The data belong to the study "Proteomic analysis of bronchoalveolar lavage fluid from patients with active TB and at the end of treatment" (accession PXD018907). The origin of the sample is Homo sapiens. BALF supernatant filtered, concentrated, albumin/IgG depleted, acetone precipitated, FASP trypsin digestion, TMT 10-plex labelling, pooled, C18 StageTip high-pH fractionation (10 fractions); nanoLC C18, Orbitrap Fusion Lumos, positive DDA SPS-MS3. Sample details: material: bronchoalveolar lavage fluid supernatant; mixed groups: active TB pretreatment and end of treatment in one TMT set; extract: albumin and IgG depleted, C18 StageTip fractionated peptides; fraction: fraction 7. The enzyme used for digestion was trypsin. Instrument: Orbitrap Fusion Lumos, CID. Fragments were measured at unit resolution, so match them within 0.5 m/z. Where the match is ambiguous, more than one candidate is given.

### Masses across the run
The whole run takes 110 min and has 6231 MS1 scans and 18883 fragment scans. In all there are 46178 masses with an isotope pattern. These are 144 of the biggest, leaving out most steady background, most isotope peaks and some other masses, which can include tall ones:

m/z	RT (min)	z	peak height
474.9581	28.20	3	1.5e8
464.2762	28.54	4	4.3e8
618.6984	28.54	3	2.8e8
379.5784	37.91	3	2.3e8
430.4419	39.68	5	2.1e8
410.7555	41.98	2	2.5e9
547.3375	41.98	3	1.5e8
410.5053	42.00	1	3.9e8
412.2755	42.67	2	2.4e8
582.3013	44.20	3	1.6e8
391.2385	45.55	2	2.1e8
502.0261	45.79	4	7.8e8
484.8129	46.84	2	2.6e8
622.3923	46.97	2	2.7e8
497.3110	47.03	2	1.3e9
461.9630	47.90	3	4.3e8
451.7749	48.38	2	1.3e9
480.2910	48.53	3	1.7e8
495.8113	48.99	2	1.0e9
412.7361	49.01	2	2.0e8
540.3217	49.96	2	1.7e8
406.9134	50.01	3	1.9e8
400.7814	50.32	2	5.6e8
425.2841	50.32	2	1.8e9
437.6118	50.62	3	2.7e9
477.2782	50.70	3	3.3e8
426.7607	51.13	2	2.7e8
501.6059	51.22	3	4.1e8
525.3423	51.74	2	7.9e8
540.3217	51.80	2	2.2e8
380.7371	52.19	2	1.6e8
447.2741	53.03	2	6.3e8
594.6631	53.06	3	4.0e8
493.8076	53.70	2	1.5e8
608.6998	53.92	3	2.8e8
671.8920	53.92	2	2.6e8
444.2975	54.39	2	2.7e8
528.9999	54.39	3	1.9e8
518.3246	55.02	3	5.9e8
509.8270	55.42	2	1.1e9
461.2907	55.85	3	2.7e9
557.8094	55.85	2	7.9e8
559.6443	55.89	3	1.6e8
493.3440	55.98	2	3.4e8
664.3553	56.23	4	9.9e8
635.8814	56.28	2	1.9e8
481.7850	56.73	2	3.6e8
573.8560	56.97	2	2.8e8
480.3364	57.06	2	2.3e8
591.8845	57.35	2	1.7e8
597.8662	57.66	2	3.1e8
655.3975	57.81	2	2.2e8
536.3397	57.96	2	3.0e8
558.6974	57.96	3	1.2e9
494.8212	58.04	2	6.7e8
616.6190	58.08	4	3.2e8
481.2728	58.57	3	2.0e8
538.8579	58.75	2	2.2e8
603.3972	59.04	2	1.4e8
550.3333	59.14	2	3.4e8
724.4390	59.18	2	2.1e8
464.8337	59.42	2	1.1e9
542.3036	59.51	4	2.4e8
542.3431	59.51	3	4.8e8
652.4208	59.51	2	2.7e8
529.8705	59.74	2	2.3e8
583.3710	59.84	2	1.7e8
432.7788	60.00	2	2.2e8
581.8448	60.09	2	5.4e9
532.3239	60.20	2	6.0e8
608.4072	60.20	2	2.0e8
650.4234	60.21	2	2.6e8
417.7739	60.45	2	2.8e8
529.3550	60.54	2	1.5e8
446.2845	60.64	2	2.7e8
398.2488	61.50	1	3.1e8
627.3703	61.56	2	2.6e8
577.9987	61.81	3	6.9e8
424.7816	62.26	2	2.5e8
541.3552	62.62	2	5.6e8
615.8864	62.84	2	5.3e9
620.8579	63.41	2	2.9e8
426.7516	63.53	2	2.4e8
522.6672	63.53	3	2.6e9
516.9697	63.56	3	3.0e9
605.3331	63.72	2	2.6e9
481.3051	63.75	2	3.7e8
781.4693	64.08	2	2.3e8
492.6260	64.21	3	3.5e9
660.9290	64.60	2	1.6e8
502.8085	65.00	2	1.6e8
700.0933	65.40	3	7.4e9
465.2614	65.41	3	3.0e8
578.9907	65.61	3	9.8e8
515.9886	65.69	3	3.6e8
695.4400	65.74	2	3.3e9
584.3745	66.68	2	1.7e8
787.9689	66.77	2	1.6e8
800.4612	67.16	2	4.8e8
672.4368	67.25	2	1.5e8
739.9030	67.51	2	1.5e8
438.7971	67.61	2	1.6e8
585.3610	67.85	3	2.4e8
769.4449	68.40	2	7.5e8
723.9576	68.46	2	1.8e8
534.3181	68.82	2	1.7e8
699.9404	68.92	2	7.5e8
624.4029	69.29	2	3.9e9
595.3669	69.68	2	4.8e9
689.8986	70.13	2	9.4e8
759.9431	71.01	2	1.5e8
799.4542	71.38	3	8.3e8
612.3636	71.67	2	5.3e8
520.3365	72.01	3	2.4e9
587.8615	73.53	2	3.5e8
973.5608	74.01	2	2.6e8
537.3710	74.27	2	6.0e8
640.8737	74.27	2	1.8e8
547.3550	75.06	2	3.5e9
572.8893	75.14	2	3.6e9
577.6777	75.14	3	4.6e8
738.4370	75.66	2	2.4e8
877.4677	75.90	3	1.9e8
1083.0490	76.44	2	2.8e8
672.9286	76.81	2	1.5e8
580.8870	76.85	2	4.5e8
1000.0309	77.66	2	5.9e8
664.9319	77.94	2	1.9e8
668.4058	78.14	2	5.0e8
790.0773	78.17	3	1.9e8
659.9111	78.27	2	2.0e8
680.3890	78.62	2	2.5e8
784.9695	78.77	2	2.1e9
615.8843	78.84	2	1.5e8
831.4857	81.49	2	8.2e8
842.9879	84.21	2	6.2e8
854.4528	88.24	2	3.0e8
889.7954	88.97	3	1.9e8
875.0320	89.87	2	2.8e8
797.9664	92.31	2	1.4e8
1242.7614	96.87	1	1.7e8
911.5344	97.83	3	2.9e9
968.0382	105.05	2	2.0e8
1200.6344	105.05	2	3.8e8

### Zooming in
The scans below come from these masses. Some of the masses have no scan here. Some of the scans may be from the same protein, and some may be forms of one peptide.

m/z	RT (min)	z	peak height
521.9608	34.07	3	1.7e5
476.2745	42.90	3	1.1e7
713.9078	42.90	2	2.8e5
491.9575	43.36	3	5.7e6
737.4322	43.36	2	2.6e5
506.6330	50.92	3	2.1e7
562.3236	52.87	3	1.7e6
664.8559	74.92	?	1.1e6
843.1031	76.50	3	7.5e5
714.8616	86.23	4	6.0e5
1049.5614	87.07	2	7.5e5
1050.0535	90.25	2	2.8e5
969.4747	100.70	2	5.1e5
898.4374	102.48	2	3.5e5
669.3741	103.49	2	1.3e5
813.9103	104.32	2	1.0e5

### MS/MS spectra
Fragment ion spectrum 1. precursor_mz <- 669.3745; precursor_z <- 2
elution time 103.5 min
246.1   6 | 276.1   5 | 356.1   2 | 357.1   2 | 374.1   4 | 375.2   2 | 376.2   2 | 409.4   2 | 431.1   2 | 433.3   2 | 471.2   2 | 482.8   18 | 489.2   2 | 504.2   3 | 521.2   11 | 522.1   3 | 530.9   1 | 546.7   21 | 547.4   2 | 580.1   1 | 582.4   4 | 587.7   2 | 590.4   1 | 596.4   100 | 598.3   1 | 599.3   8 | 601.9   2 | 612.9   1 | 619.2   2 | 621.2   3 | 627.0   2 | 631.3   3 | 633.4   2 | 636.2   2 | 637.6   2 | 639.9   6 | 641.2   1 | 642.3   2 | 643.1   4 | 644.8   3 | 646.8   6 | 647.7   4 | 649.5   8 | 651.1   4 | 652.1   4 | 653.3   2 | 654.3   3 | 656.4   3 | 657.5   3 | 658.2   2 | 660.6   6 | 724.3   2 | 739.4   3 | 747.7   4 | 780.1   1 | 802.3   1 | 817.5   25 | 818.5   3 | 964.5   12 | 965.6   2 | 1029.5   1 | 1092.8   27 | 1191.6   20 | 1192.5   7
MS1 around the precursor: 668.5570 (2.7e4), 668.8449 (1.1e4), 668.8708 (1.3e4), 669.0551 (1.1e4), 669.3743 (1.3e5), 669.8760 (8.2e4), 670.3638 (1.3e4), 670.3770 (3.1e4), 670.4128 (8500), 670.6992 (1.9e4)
Candidates, best first:
- (tmt)-AGLQAFFQVQ 99%
Interpreted peaks:
m/z 246.1: y2
m/z 356.1: y3-H2O
m/z 374.1: y3
m/z 504.2: y4-NH3
m/z 521.2: y4
m/z 522.1: y4 isotope
m/z 582.4: b4-NH3
m/z 599.3: b4
m/z 739.4: y6
m/z 817.5: b6
m/z 818.5: b6 isotope
m/z 964.5: b7
m/z 965.6: b7 isotope
m/z 1092.8: b8
m/z 1191.6: b9
m/z 1192.5: b9 isotope

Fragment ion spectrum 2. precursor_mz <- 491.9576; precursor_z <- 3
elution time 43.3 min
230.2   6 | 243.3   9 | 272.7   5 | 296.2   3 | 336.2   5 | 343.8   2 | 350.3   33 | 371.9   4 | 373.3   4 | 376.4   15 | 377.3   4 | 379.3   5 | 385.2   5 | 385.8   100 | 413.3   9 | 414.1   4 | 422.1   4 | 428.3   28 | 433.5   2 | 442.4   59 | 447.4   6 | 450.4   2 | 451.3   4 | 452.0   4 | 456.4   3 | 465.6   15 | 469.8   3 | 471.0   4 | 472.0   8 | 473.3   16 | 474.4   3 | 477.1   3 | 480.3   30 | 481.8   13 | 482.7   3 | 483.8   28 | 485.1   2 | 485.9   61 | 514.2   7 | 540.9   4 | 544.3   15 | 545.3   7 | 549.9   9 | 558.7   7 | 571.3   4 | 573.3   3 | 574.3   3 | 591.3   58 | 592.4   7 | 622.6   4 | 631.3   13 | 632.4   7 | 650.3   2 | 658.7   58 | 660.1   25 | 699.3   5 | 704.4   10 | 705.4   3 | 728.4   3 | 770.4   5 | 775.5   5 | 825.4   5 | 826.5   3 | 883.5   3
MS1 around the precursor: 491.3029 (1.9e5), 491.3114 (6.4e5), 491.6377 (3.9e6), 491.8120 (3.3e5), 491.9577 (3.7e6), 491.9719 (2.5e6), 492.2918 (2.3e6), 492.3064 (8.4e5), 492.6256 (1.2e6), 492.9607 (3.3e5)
Candidates, best first:
- (tmt)-FHGQALTNK(tmt) 99%
Interpreted peaks:
m/z 350.3: b4++
m/z 376.4: y1
m/z 385.8: b5++
m/z 442.4: b6++
m/z 473.3: y2-NH3
m/z 474.4: y2-NH3 isotope
m/z 483.8: b7-H2O++
m/z 485.9: p-H2O+++
m/z 514.2: b2
m/z 571.3: b3
m/z 573.3: y3-H2O
m/z 591.3: y3
m/z 592.4: y3 isotope
m/z 699.3: b4
m/z 704.4: y4
m/z 705.4: y4 isotope
m/z 770.4: b5
m/z 775.5: y5
m/z 883.5: b6

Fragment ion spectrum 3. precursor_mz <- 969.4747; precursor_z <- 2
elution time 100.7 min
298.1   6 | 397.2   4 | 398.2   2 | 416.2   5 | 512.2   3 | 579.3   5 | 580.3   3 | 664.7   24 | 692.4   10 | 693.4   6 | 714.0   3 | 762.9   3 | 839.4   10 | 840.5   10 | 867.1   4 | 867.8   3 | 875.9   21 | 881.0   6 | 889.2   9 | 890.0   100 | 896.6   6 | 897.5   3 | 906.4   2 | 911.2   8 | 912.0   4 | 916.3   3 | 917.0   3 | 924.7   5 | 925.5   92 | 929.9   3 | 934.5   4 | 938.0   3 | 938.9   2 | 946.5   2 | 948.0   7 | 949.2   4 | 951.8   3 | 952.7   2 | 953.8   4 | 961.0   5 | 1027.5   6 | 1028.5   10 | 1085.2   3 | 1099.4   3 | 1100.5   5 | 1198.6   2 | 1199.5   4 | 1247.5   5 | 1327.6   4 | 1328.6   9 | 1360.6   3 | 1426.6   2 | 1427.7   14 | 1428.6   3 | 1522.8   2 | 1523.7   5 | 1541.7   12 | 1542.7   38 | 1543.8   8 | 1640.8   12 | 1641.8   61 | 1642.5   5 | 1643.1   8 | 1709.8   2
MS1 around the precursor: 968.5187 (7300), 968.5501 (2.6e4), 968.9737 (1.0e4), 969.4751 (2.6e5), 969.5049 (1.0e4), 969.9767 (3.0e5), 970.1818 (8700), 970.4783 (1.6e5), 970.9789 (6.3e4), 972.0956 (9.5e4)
Candidates, best first:
- (tmt)-WYLFGMGNEVDVHAA 99%
Interpreted peaks:
m/z 298.1: y3
m/z 397.2: y4
m/z 416.2: b1
m/z 512.2: y5
m/z 579.3: b2
m/z 692.4: b3
m/z 839.4: b4
m/z 896.6: b5
m/z 897.5: b5 isotope
m/z 1027.5: b6
m/z 1099.4: y11
m/z 1198.6: b8
m/z 1327.6: b9
m/z 1426.6: b10
m/z 1522.8: y14
m/z 1523.7: b11-H2O
m/z 1541.7: b11
m/z 1640.8: b12

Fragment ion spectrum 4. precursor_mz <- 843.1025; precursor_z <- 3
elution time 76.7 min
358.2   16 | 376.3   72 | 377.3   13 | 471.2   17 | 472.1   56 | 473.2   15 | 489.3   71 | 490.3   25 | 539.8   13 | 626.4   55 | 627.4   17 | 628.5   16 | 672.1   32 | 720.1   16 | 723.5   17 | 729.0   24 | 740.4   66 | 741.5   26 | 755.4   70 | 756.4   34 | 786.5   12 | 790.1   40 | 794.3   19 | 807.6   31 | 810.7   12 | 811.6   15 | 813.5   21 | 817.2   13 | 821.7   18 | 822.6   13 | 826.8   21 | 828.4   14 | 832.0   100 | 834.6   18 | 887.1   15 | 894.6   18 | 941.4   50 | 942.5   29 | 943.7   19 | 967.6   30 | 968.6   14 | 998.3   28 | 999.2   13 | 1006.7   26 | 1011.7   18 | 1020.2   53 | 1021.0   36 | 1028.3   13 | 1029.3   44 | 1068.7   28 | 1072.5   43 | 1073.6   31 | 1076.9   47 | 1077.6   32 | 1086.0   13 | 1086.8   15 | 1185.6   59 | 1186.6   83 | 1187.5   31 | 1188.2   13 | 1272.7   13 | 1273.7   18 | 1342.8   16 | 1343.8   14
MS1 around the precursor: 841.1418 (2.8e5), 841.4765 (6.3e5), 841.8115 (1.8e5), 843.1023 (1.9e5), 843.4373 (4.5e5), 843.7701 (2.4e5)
Candidates, best first:
- (tmt)-QNPGEWMLSC(cam)QNLNHLK(tmt) 99%
Interpreted peaks:
m/z 358.2: b1
m/z 376.3: y1
m/z 377.3: y1 isotope
m/z 471.2: y2-H2O or b6++
m/z 472.1: b2
m/z 473.2: b2 isotope
m/z 489.3: y2
m/z 490.3: y2 isotope
m/z 626.4: y3
m/z 627.4: y3 isotope
m/z 672.1: y9++
m/z 740.4: y4
m/z 741.5: y4 isotope
m/z 755.4: b5
m/z 756.4: b5 isotope
m/z 794.3: y11++
m/z 887.1: y12++
m/z 894.6: b13++
m/z 941.4: b6
m/z 942.5: b6 isotope
m/z 967.6: y6
m/z 968.6: y6 isotope
m/z 1020.2: b15++
m/z 1072.5: b7
m/z 1073.6: b7 isotope
m/z 1086.0: y16++
m/z 1185.6: b8
m/z 1272.7: b9
m/z 1342.8: y9
m/z 1343.8: y9 isotope

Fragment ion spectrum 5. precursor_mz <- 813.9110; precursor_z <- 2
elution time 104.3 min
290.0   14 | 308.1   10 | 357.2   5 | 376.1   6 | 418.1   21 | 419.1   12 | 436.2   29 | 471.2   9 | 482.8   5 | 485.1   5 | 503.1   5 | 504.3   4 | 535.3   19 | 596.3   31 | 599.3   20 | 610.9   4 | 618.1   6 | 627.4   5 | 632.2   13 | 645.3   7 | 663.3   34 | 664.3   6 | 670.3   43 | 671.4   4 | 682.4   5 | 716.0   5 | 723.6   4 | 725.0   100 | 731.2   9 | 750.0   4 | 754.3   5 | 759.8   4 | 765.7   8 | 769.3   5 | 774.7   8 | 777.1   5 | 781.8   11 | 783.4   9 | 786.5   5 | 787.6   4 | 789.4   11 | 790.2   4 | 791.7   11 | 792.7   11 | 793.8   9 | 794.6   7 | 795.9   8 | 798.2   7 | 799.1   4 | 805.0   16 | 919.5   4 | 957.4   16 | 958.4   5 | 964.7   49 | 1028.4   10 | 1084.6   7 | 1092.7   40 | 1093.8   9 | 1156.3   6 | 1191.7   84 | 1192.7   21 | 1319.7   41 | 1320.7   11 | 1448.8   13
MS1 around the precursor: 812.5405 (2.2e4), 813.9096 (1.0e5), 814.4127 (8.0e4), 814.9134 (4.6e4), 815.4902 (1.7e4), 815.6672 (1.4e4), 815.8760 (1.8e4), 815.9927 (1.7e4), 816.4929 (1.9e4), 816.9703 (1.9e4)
Compared with scan 1, the neutral mass is about 289.07 Da heavier. Shared peaks include scan 1's b4, b7, b8 and b9. Moved by the same mass: that scan's y2 to 535.3 (y4 here), y3 to 663.3 (y5 here), y6 to 1028.4 (y8 here).
Candidates, best first:
- (tmt)-AGLQAFFQVQEC(cam) 99%
Interpreted peaks:
m/z 290.0: y2-H2O
m/z 308.1: y2
m/z 418.1: y3-H2O
m/z 436.2: y3
m/z 471.2: b3
m/z 535.3: y4
m/z 599.3: b4
m/z 645.3: y5-H2O
m/z 663.3: y5
m/z 664.3: y5 isotope
m/z 670.3: b5
m/z 671.4: b5 isotope
m/z 805.0: p-H2O++
m/z 957.4: y7
m/z 958.4: y7 isotope
m/z 964.7: b7
m/z 1028.4: y8
m/z 1092.7: b8
m/z 1093.8: b8 isotope
m/z 1191.7: b9
m/z 1192.7: b9 isotope
m/z 1319.7: b10
m/z 1320.7: b10 isotope
m/z 1448.8: b11

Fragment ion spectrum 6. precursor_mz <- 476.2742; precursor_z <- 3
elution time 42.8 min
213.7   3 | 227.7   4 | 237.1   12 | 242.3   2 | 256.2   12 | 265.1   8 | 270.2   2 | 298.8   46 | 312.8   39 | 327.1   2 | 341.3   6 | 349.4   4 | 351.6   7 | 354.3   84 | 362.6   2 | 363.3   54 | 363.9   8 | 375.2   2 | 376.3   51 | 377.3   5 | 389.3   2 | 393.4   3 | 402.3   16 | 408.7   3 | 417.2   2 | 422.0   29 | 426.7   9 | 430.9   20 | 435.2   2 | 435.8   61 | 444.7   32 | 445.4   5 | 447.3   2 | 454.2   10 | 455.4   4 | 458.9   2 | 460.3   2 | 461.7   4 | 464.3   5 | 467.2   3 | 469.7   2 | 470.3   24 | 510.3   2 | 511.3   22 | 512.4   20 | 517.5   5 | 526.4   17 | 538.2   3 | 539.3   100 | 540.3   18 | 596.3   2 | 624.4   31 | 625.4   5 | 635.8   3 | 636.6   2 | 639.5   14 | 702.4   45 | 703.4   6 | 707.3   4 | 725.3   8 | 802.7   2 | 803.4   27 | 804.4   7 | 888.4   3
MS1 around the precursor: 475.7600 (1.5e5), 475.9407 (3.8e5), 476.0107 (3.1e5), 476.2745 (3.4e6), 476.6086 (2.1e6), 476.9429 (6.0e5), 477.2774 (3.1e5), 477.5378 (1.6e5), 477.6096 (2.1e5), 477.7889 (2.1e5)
Candidates, best first:
- (tmt)-SHGITYYK(tmt) 99%
Interpreted peaks:
m/z 227.7: b2++
m/z 256.2: b3++
m/z 270.2: y2++
m/z 312.8: b4++
m/z 354.3: b5-H2O++
m/z 363.3: b5++
m/z 376.3: y1
m/z 377.3: y1 isotope
m/z 402.3: y4++
m/z 435.8: b6-H2O++
m/z 444.7: b6++
m/z 454.2: b2
m/z 455.4: b2 isotope
m/z 458.9: y5++
m/z 470.3: p-H2O+++
m/z 511.3: b3
m/z 526.4: b7++
m/z 539.3: y2
m/z 540.3: y2 isotope
m/z 624.4: b4
m/z 625.4: b4 isotope
m/z 702.4: y3
m/z 703.4: y3 isotope
m/z 707.3: b5-H2O
m/z 725.3: b5
m/z 803.4: y4
m/z 804.4: y4 isotope
m/z 888.4: b6

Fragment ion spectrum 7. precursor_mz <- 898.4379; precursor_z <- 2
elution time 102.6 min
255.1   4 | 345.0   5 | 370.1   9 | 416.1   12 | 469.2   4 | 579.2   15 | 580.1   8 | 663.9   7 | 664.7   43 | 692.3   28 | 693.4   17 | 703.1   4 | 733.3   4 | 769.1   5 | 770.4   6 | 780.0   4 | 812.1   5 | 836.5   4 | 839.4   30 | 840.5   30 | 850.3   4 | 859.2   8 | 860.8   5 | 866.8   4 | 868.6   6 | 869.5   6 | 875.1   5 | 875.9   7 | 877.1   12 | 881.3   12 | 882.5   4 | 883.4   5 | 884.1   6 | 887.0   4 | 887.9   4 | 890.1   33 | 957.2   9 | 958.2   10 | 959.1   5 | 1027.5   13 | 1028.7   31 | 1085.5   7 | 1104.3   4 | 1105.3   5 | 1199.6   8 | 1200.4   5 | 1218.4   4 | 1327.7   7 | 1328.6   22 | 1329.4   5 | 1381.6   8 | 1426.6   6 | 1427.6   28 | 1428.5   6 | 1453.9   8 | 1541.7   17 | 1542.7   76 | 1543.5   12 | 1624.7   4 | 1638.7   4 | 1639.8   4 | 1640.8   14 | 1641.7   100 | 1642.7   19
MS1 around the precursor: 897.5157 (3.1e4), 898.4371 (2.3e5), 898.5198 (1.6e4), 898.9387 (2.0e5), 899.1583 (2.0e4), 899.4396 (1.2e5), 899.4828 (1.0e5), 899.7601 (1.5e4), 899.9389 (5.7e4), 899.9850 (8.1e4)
Compared with scan 3, the neutral mass is about 142.07 Da lighter. The peaks in common include that scan's b2, b3, b4, b6, b9, b10, b11 and b12. Shifted by that mass: that scan's y4 to 255.1 (y2 here), y5 to 370.1 (y3 here), y11 to 957.2 (y9 here).
Candidates, best first:
- (tmt)-WYLFGMGNEVDVH 99%
Interpreted peaks:
m/z 255.1: y2
m/z 370.1: y3
m/z 416.1: b1
m/z 469.2: y4
m/z 579.2: b2
m/z 692.3: b3
m/z 769.1: y7
m/z 839.4: b4
m/z 883.4: y8-NH3
m/z 957.2: y9
m/z 1027.5: b6
m/z 1104.3: y10
m/z 1199.6: y11-H2O
m/z 1327.7: b9
m/z 1426.6: b10
m/z 1541.7: b11
m/z 1640.8: b12

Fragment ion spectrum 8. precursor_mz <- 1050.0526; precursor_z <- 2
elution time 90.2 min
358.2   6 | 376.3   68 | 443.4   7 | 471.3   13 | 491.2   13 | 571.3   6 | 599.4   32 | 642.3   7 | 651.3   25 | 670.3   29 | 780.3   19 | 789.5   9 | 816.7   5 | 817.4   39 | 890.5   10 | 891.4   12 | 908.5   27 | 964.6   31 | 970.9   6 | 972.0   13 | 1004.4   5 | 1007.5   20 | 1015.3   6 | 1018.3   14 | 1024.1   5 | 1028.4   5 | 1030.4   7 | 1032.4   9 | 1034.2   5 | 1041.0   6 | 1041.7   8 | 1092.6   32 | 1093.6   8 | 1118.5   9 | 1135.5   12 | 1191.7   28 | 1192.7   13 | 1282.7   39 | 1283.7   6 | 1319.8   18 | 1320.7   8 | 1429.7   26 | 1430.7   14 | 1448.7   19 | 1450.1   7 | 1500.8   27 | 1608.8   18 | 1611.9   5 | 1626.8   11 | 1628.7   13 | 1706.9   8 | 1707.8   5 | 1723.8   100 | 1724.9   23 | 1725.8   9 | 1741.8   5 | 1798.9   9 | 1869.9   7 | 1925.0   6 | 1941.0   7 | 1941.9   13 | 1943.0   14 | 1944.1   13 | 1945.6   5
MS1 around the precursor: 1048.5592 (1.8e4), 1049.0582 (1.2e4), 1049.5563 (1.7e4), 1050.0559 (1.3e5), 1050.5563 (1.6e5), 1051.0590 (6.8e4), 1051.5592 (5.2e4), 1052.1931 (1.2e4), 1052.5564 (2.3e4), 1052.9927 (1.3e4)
Against scan 5, the neutral mass is about 472.28 Da heavier. Shared peaks include scan 5's b3, b4, b5, b7, b8, b9, b10 and b11. Shifted by that mass: scan 5's y2 to 780.3 (y4 here), y3 to 908.5 (y5 here), y4 to 1007.5 (y6 here), y5 to 1135.5 (y7 here), y7 to 1429.7 (y9 here).
Candidates, best first:
- (tmt)-AGLQAFFQVQEC(cam)N(deam)K(tmt) 99%
Interpreted peaks:
m/z 376.3: y1
m/z 443.4: a3
m/z 471.3: b3
m/z 491.2: y2
m/z 571.3: a4
m/z 599.4: b4
m/z 651.3: y3
m/z 670.3: b5
m/z 780.3: y4
m/z 789.5: a6
m/z 817.4: b6
m/z 890.5: y5-H2O
m/z 891.4: y5-NH3
m/z 908.5: y5
m/z 964.6: b7
m/z 1007.5: y6
m/z 1041.0: p-H2O++
m/z 1092.6: b8
m/z 1093.6: b8 isotope
m/z 1118.5: y7-NH3
m/z 1135.5: y7
m/z 1191.7: b9
m/z 1192.7: b9 isotope
m/z 1282.7: y8
m/z 1283.7: y8 isotope
m/z 1319.8: b10
m/z 1320.7: b10 isotope
m/z 1429.7: y9
m/z 1430.7: y9 isotope
m/z 1448.7: b11
m/z 1500.8: y10
m/z 1608.8: b12
m/z 1611.9: y11-NH3
m/z 1628.7: y11
m/z 1706.9: b13-NH3
m/z 1707.8: b13-NH3 isotope
m/z 1723.8: b13
m/z 1741.8: y12
m/z 1798.9: y13

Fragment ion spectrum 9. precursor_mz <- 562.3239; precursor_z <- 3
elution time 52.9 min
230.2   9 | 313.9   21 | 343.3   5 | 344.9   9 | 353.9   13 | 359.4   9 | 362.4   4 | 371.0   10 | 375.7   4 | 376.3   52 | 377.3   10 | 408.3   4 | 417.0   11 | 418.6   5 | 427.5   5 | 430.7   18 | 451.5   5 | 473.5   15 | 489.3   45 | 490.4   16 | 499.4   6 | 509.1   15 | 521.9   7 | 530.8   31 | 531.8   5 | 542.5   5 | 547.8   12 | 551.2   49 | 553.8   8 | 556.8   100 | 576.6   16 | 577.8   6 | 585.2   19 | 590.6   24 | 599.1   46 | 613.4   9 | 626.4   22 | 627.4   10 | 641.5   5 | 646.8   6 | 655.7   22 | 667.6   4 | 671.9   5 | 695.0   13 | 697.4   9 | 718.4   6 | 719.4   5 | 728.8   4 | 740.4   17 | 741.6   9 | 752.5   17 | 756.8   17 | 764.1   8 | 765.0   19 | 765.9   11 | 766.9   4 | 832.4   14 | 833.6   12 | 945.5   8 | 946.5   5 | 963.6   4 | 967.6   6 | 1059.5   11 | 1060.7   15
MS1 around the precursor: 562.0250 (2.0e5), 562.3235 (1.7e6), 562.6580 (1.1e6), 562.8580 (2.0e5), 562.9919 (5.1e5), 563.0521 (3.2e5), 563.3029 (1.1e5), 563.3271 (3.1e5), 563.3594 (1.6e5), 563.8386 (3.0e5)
Compared with scan 4, the neutral mass is about 842.34 Da lighter. The peaks in common include scan 4's y1, y2, y3, y4, y6 and y9++. Moved by the same mass, divided by the ion's charge: scan 4's b8 to 343.3 (b1 here), b13++ to 473.5 (b6++ here), b15++ to 599.1 (b8++ here).
Candidates, best first:
- (tmt)-LSC(cam)QNLNHLK(tmt) 99%
Interpreted peaks:
m/z 313.9: y3++
m/z 343.3: b1
m/z 376.3: y1
m/z 377.3: y1 isotope
m/z 417.0: b5++
m/z 427.5: y5++
m/z 473.5: b6++
m/z 489.3: y2
m/z 490.4: y2 isotope
m/z 599.1: b8++
m/z 626.4: y3
m/z 627.4: y3 isotope
m/z 655.7: b9++
m/z 671.9: y9++
m/z 718.4: b4
m/z 740.4: y4
m/z 741.6: y4 isotope
m/z 832.4: b5
m/z 945.5: b6
m/z 946.5: b6 isotope
m/z 967.6: y6
m/z 1059.5: b7

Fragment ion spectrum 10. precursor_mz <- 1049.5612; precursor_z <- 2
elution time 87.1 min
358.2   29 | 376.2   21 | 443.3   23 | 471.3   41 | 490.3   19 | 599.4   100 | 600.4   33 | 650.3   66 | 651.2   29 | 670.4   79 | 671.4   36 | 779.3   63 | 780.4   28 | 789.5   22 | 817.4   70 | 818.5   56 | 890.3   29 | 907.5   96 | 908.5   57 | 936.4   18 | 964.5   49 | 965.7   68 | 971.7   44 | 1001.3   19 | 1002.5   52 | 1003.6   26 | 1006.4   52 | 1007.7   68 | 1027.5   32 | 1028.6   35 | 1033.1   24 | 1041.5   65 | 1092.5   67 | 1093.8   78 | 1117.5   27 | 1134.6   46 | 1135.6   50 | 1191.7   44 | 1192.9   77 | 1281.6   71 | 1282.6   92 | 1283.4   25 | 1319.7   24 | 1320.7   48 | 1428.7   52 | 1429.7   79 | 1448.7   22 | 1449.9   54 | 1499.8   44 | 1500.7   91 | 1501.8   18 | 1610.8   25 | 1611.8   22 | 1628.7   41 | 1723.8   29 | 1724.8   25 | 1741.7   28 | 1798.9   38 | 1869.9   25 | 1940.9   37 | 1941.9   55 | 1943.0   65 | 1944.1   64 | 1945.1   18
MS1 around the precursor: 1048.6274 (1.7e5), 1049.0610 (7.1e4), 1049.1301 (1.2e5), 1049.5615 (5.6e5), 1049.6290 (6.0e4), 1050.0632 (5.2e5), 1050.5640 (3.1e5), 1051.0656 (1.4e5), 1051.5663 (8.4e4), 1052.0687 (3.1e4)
Relative to scan 8, the neutral mass is about 0.98 Da lighter. Shared peaks include scan 8's b5, b6, b7, b8, b9, b10, b11 and y1.
Candidates, best first:
- (tmt)-AGLQAFFQVQEC(cam)NK(tmt) 99%
Interpreted peaks:
m/z 358.2: b2
m/z 376.2: y1
m/z 443.3: a3
m/z 471.3: b3
m/z 490.3: y2
m/z 599.4: b4
m/z 600.4: b4 isotope
m/z 650.3: y3
m/z 651.2: y3 isotope
m/z 670.4: b5
m/z 671.4: b5 isotope
m/z 779.3: y4
m/z 780.4: y4 isotope
m/z 789.5: a6
m/z 817.4: b6
m/z 890.3: y5-NH3
m/z 907.5: y5
m/z 908.5: y5 isotope
m/z 936.4: a7
m/z 964.5: b7
m/z 1006.4: y6
m/z 1092.5: b8
m/z 1117.5: y7-NH3
m/z 1134.6: y7
m/z 1191.7: b9
m/z 1281.6: y8
m/z 1319.7: b10
m/z 1428.7: y9
m/z 1448.7: b11
m/z 1499.8: y10
m/z 1610.8: y11-NH3
m/z 1611.8: y11-NH3 isotope
m/z 1723.8: y12-NH3
m/z 1724.8: y12-NH3 isotope

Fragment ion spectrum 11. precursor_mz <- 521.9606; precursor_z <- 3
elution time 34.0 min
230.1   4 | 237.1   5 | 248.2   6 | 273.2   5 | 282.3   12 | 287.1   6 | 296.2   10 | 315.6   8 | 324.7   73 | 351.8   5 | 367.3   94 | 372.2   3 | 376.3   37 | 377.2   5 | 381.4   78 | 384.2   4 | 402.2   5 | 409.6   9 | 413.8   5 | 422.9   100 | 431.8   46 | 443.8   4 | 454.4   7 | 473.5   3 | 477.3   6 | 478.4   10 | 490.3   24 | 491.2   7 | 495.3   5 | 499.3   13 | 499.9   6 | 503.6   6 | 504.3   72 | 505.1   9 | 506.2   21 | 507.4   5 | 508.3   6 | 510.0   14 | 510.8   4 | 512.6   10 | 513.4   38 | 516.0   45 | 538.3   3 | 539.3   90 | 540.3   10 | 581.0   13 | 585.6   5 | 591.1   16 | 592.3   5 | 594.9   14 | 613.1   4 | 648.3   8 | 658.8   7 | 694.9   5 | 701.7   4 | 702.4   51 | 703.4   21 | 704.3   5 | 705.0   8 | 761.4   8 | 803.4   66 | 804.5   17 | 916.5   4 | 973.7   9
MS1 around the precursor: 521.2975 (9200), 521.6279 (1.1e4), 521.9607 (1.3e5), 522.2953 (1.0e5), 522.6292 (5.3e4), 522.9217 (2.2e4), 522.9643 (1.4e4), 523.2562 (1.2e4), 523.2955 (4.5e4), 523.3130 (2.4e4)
Compared with scan 6, the neutral mass is about 137.06 Da heavier. The peaks in common include that scan's y1, y2, y3, y4 and y4++. Moved by the same mass, divided by the ion's charge: that scan's b2++ to 296.2 (b3++ here), b3 to 648.3 (b4 here), b3++ to 324.7 (b4++ here), b4 to 761.4 (b5 here), b4++ to 381.4 (b5++ here).
Candidates, best first:
- (tmt)-HSHGITYYK(tmt) 99%
Interpreted peaks:
m/z 296.2: b3++
m/z 315.6: b4-H2O++
m/z 324.7: b4++
m/z 367.3: b1
m/z 372.2: b5-H2O++
m/z 376.3: y1
m/z 377.2: y1 isotope
m/z 381.4: b5++
m/z 402.2: y4++
m/z 422.9: b6-H2O++
m/z 431.8: b6++
m/z 478.4: y6-H2O++
m/z 504.3: b7-H2O++
m/z 513.4: b7++
m/z 516.0: p-H2O+++
m/z 539.3: y2
m/z 540.3: y2 isotope
m/z 594.9: b8++
m/z 648.3: b4
m/z 702.4: y3
m/z 703.4: y3 isotope
m/z 761.4: b5
m/z 803.4: y4
m/z 804.5: y4 isotope
m/z 916.5: y5
m/z 973.7: y6

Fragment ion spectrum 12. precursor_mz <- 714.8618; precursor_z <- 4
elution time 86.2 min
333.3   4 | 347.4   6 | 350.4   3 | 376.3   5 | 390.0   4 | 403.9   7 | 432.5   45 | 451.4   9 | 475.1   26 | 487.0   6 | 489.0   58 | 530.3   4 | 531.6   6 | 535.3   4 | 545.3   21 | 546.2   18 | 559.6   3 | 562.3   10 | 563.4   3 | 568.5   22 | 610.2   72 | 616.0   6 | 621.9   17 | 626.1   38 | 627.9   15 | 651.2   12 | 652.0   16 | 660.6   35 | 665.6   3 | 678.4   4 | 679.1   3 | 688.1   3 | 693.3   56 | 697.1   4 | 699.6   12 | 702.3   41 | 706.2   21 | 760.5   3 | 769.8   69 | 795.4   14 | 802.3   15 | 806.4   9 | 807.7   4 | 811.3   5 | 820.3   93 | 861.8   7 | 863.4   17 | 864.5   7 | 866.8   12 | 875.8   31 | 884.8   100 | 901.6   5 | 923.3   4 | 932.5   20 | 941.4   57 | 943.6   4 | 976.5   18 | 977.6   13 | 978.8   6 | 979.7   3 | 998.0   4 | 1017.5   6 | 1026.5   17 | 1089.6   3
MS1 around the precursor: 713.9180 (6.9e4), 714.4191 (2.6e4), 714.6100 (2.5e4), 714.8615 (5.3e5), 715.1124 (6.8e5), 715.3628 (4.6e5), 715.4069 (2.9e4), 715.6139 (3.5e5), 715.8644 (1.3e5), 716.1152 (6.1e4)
Candidates, best first:
- (tmt)-HYYIGIIETTWDYASDHGEK(tmt) 99%
Interpreted peaks:
m/z 376.3: y1
m/z 432.5: b5++
m/z 451.4: y6++
m/z 489.0: b6++
m/z 530.3: b2
m/z 545.3: b7++ or y3-NH3
m/z 562.3: y3
m/z 563.4: y3 isotope
m/z 568.5: y8++
m/z 610.2: b8++
m/z 626.1: y9++
m/z 627.9: y14+++
m/z 660.6: b9++
m/z 693.3: b3
m/z 699.6: y4
m/z 769.8: y11++
m/z 806.4: b4
m/z 820.3: y12++
m/z 863.4: b5
m/z 864.5: b5 isotope
m/z 884.8: y13++
m/z 941.4: y14++
m/z 976.5: b6
m/z 977.6: b6 isotope
m/z 1089.6: b7

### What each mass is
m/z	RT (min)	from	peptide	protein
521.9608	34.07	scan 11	(tmt)-HSHGITYYK(tmt)	CP
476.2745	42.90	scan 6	(tmt)-SHGITYYK(tmt)	CP
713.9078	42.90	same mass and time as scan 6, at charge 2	(tmt)-SHGITYYK(tmt)	CP
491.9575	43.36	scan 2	(tmt)-FHGQALTNK(tmt)	CP
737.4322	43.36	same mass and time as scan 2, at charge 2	(tmt)-FHGQALTNK(tmt)	CP
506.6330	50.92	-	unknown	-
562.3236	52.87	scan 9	(tmt)-LSC(cam)QNLNHLK(tmt)	CP
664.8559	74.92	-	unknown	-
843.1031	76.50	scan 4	(tmt)-QNPGEWMLSC(cam)QNLNHLK(tmt)	CP
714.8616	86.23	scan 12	(tmt)-HYYIGIIETTWDYASDHGEK(tmt)	CP
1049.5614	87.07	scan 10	(tmt)-AGLQAFFQVQEC(cam)NK(tmt)	CP
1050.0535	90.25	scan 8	(tmt)-AGLQAFFQVQEC(cam)N(deam)K(tmt)	CP
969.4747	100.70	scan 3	(tmt)-WYLFGMGNEVDVHAA	CP
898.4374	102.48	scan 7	(tmt)-WYLFGMGNEVDVH	CP
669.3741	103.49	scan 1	(tmt)-AGLQAFFQVQ	CP
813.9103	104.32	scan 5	(tmt)-AGLQAFFQVQEC(cam)	CP

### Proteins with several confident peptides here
- Scans 1, 2, 3, 4, 5, 6, 7, 8, 9, 10, 11 and 12: 11 peptides of Ceruloplasmin (CP, P00450). These scans cover residues 23-42, 120-128, 283-297, 299-307 and 329-359 of its 1065 residues.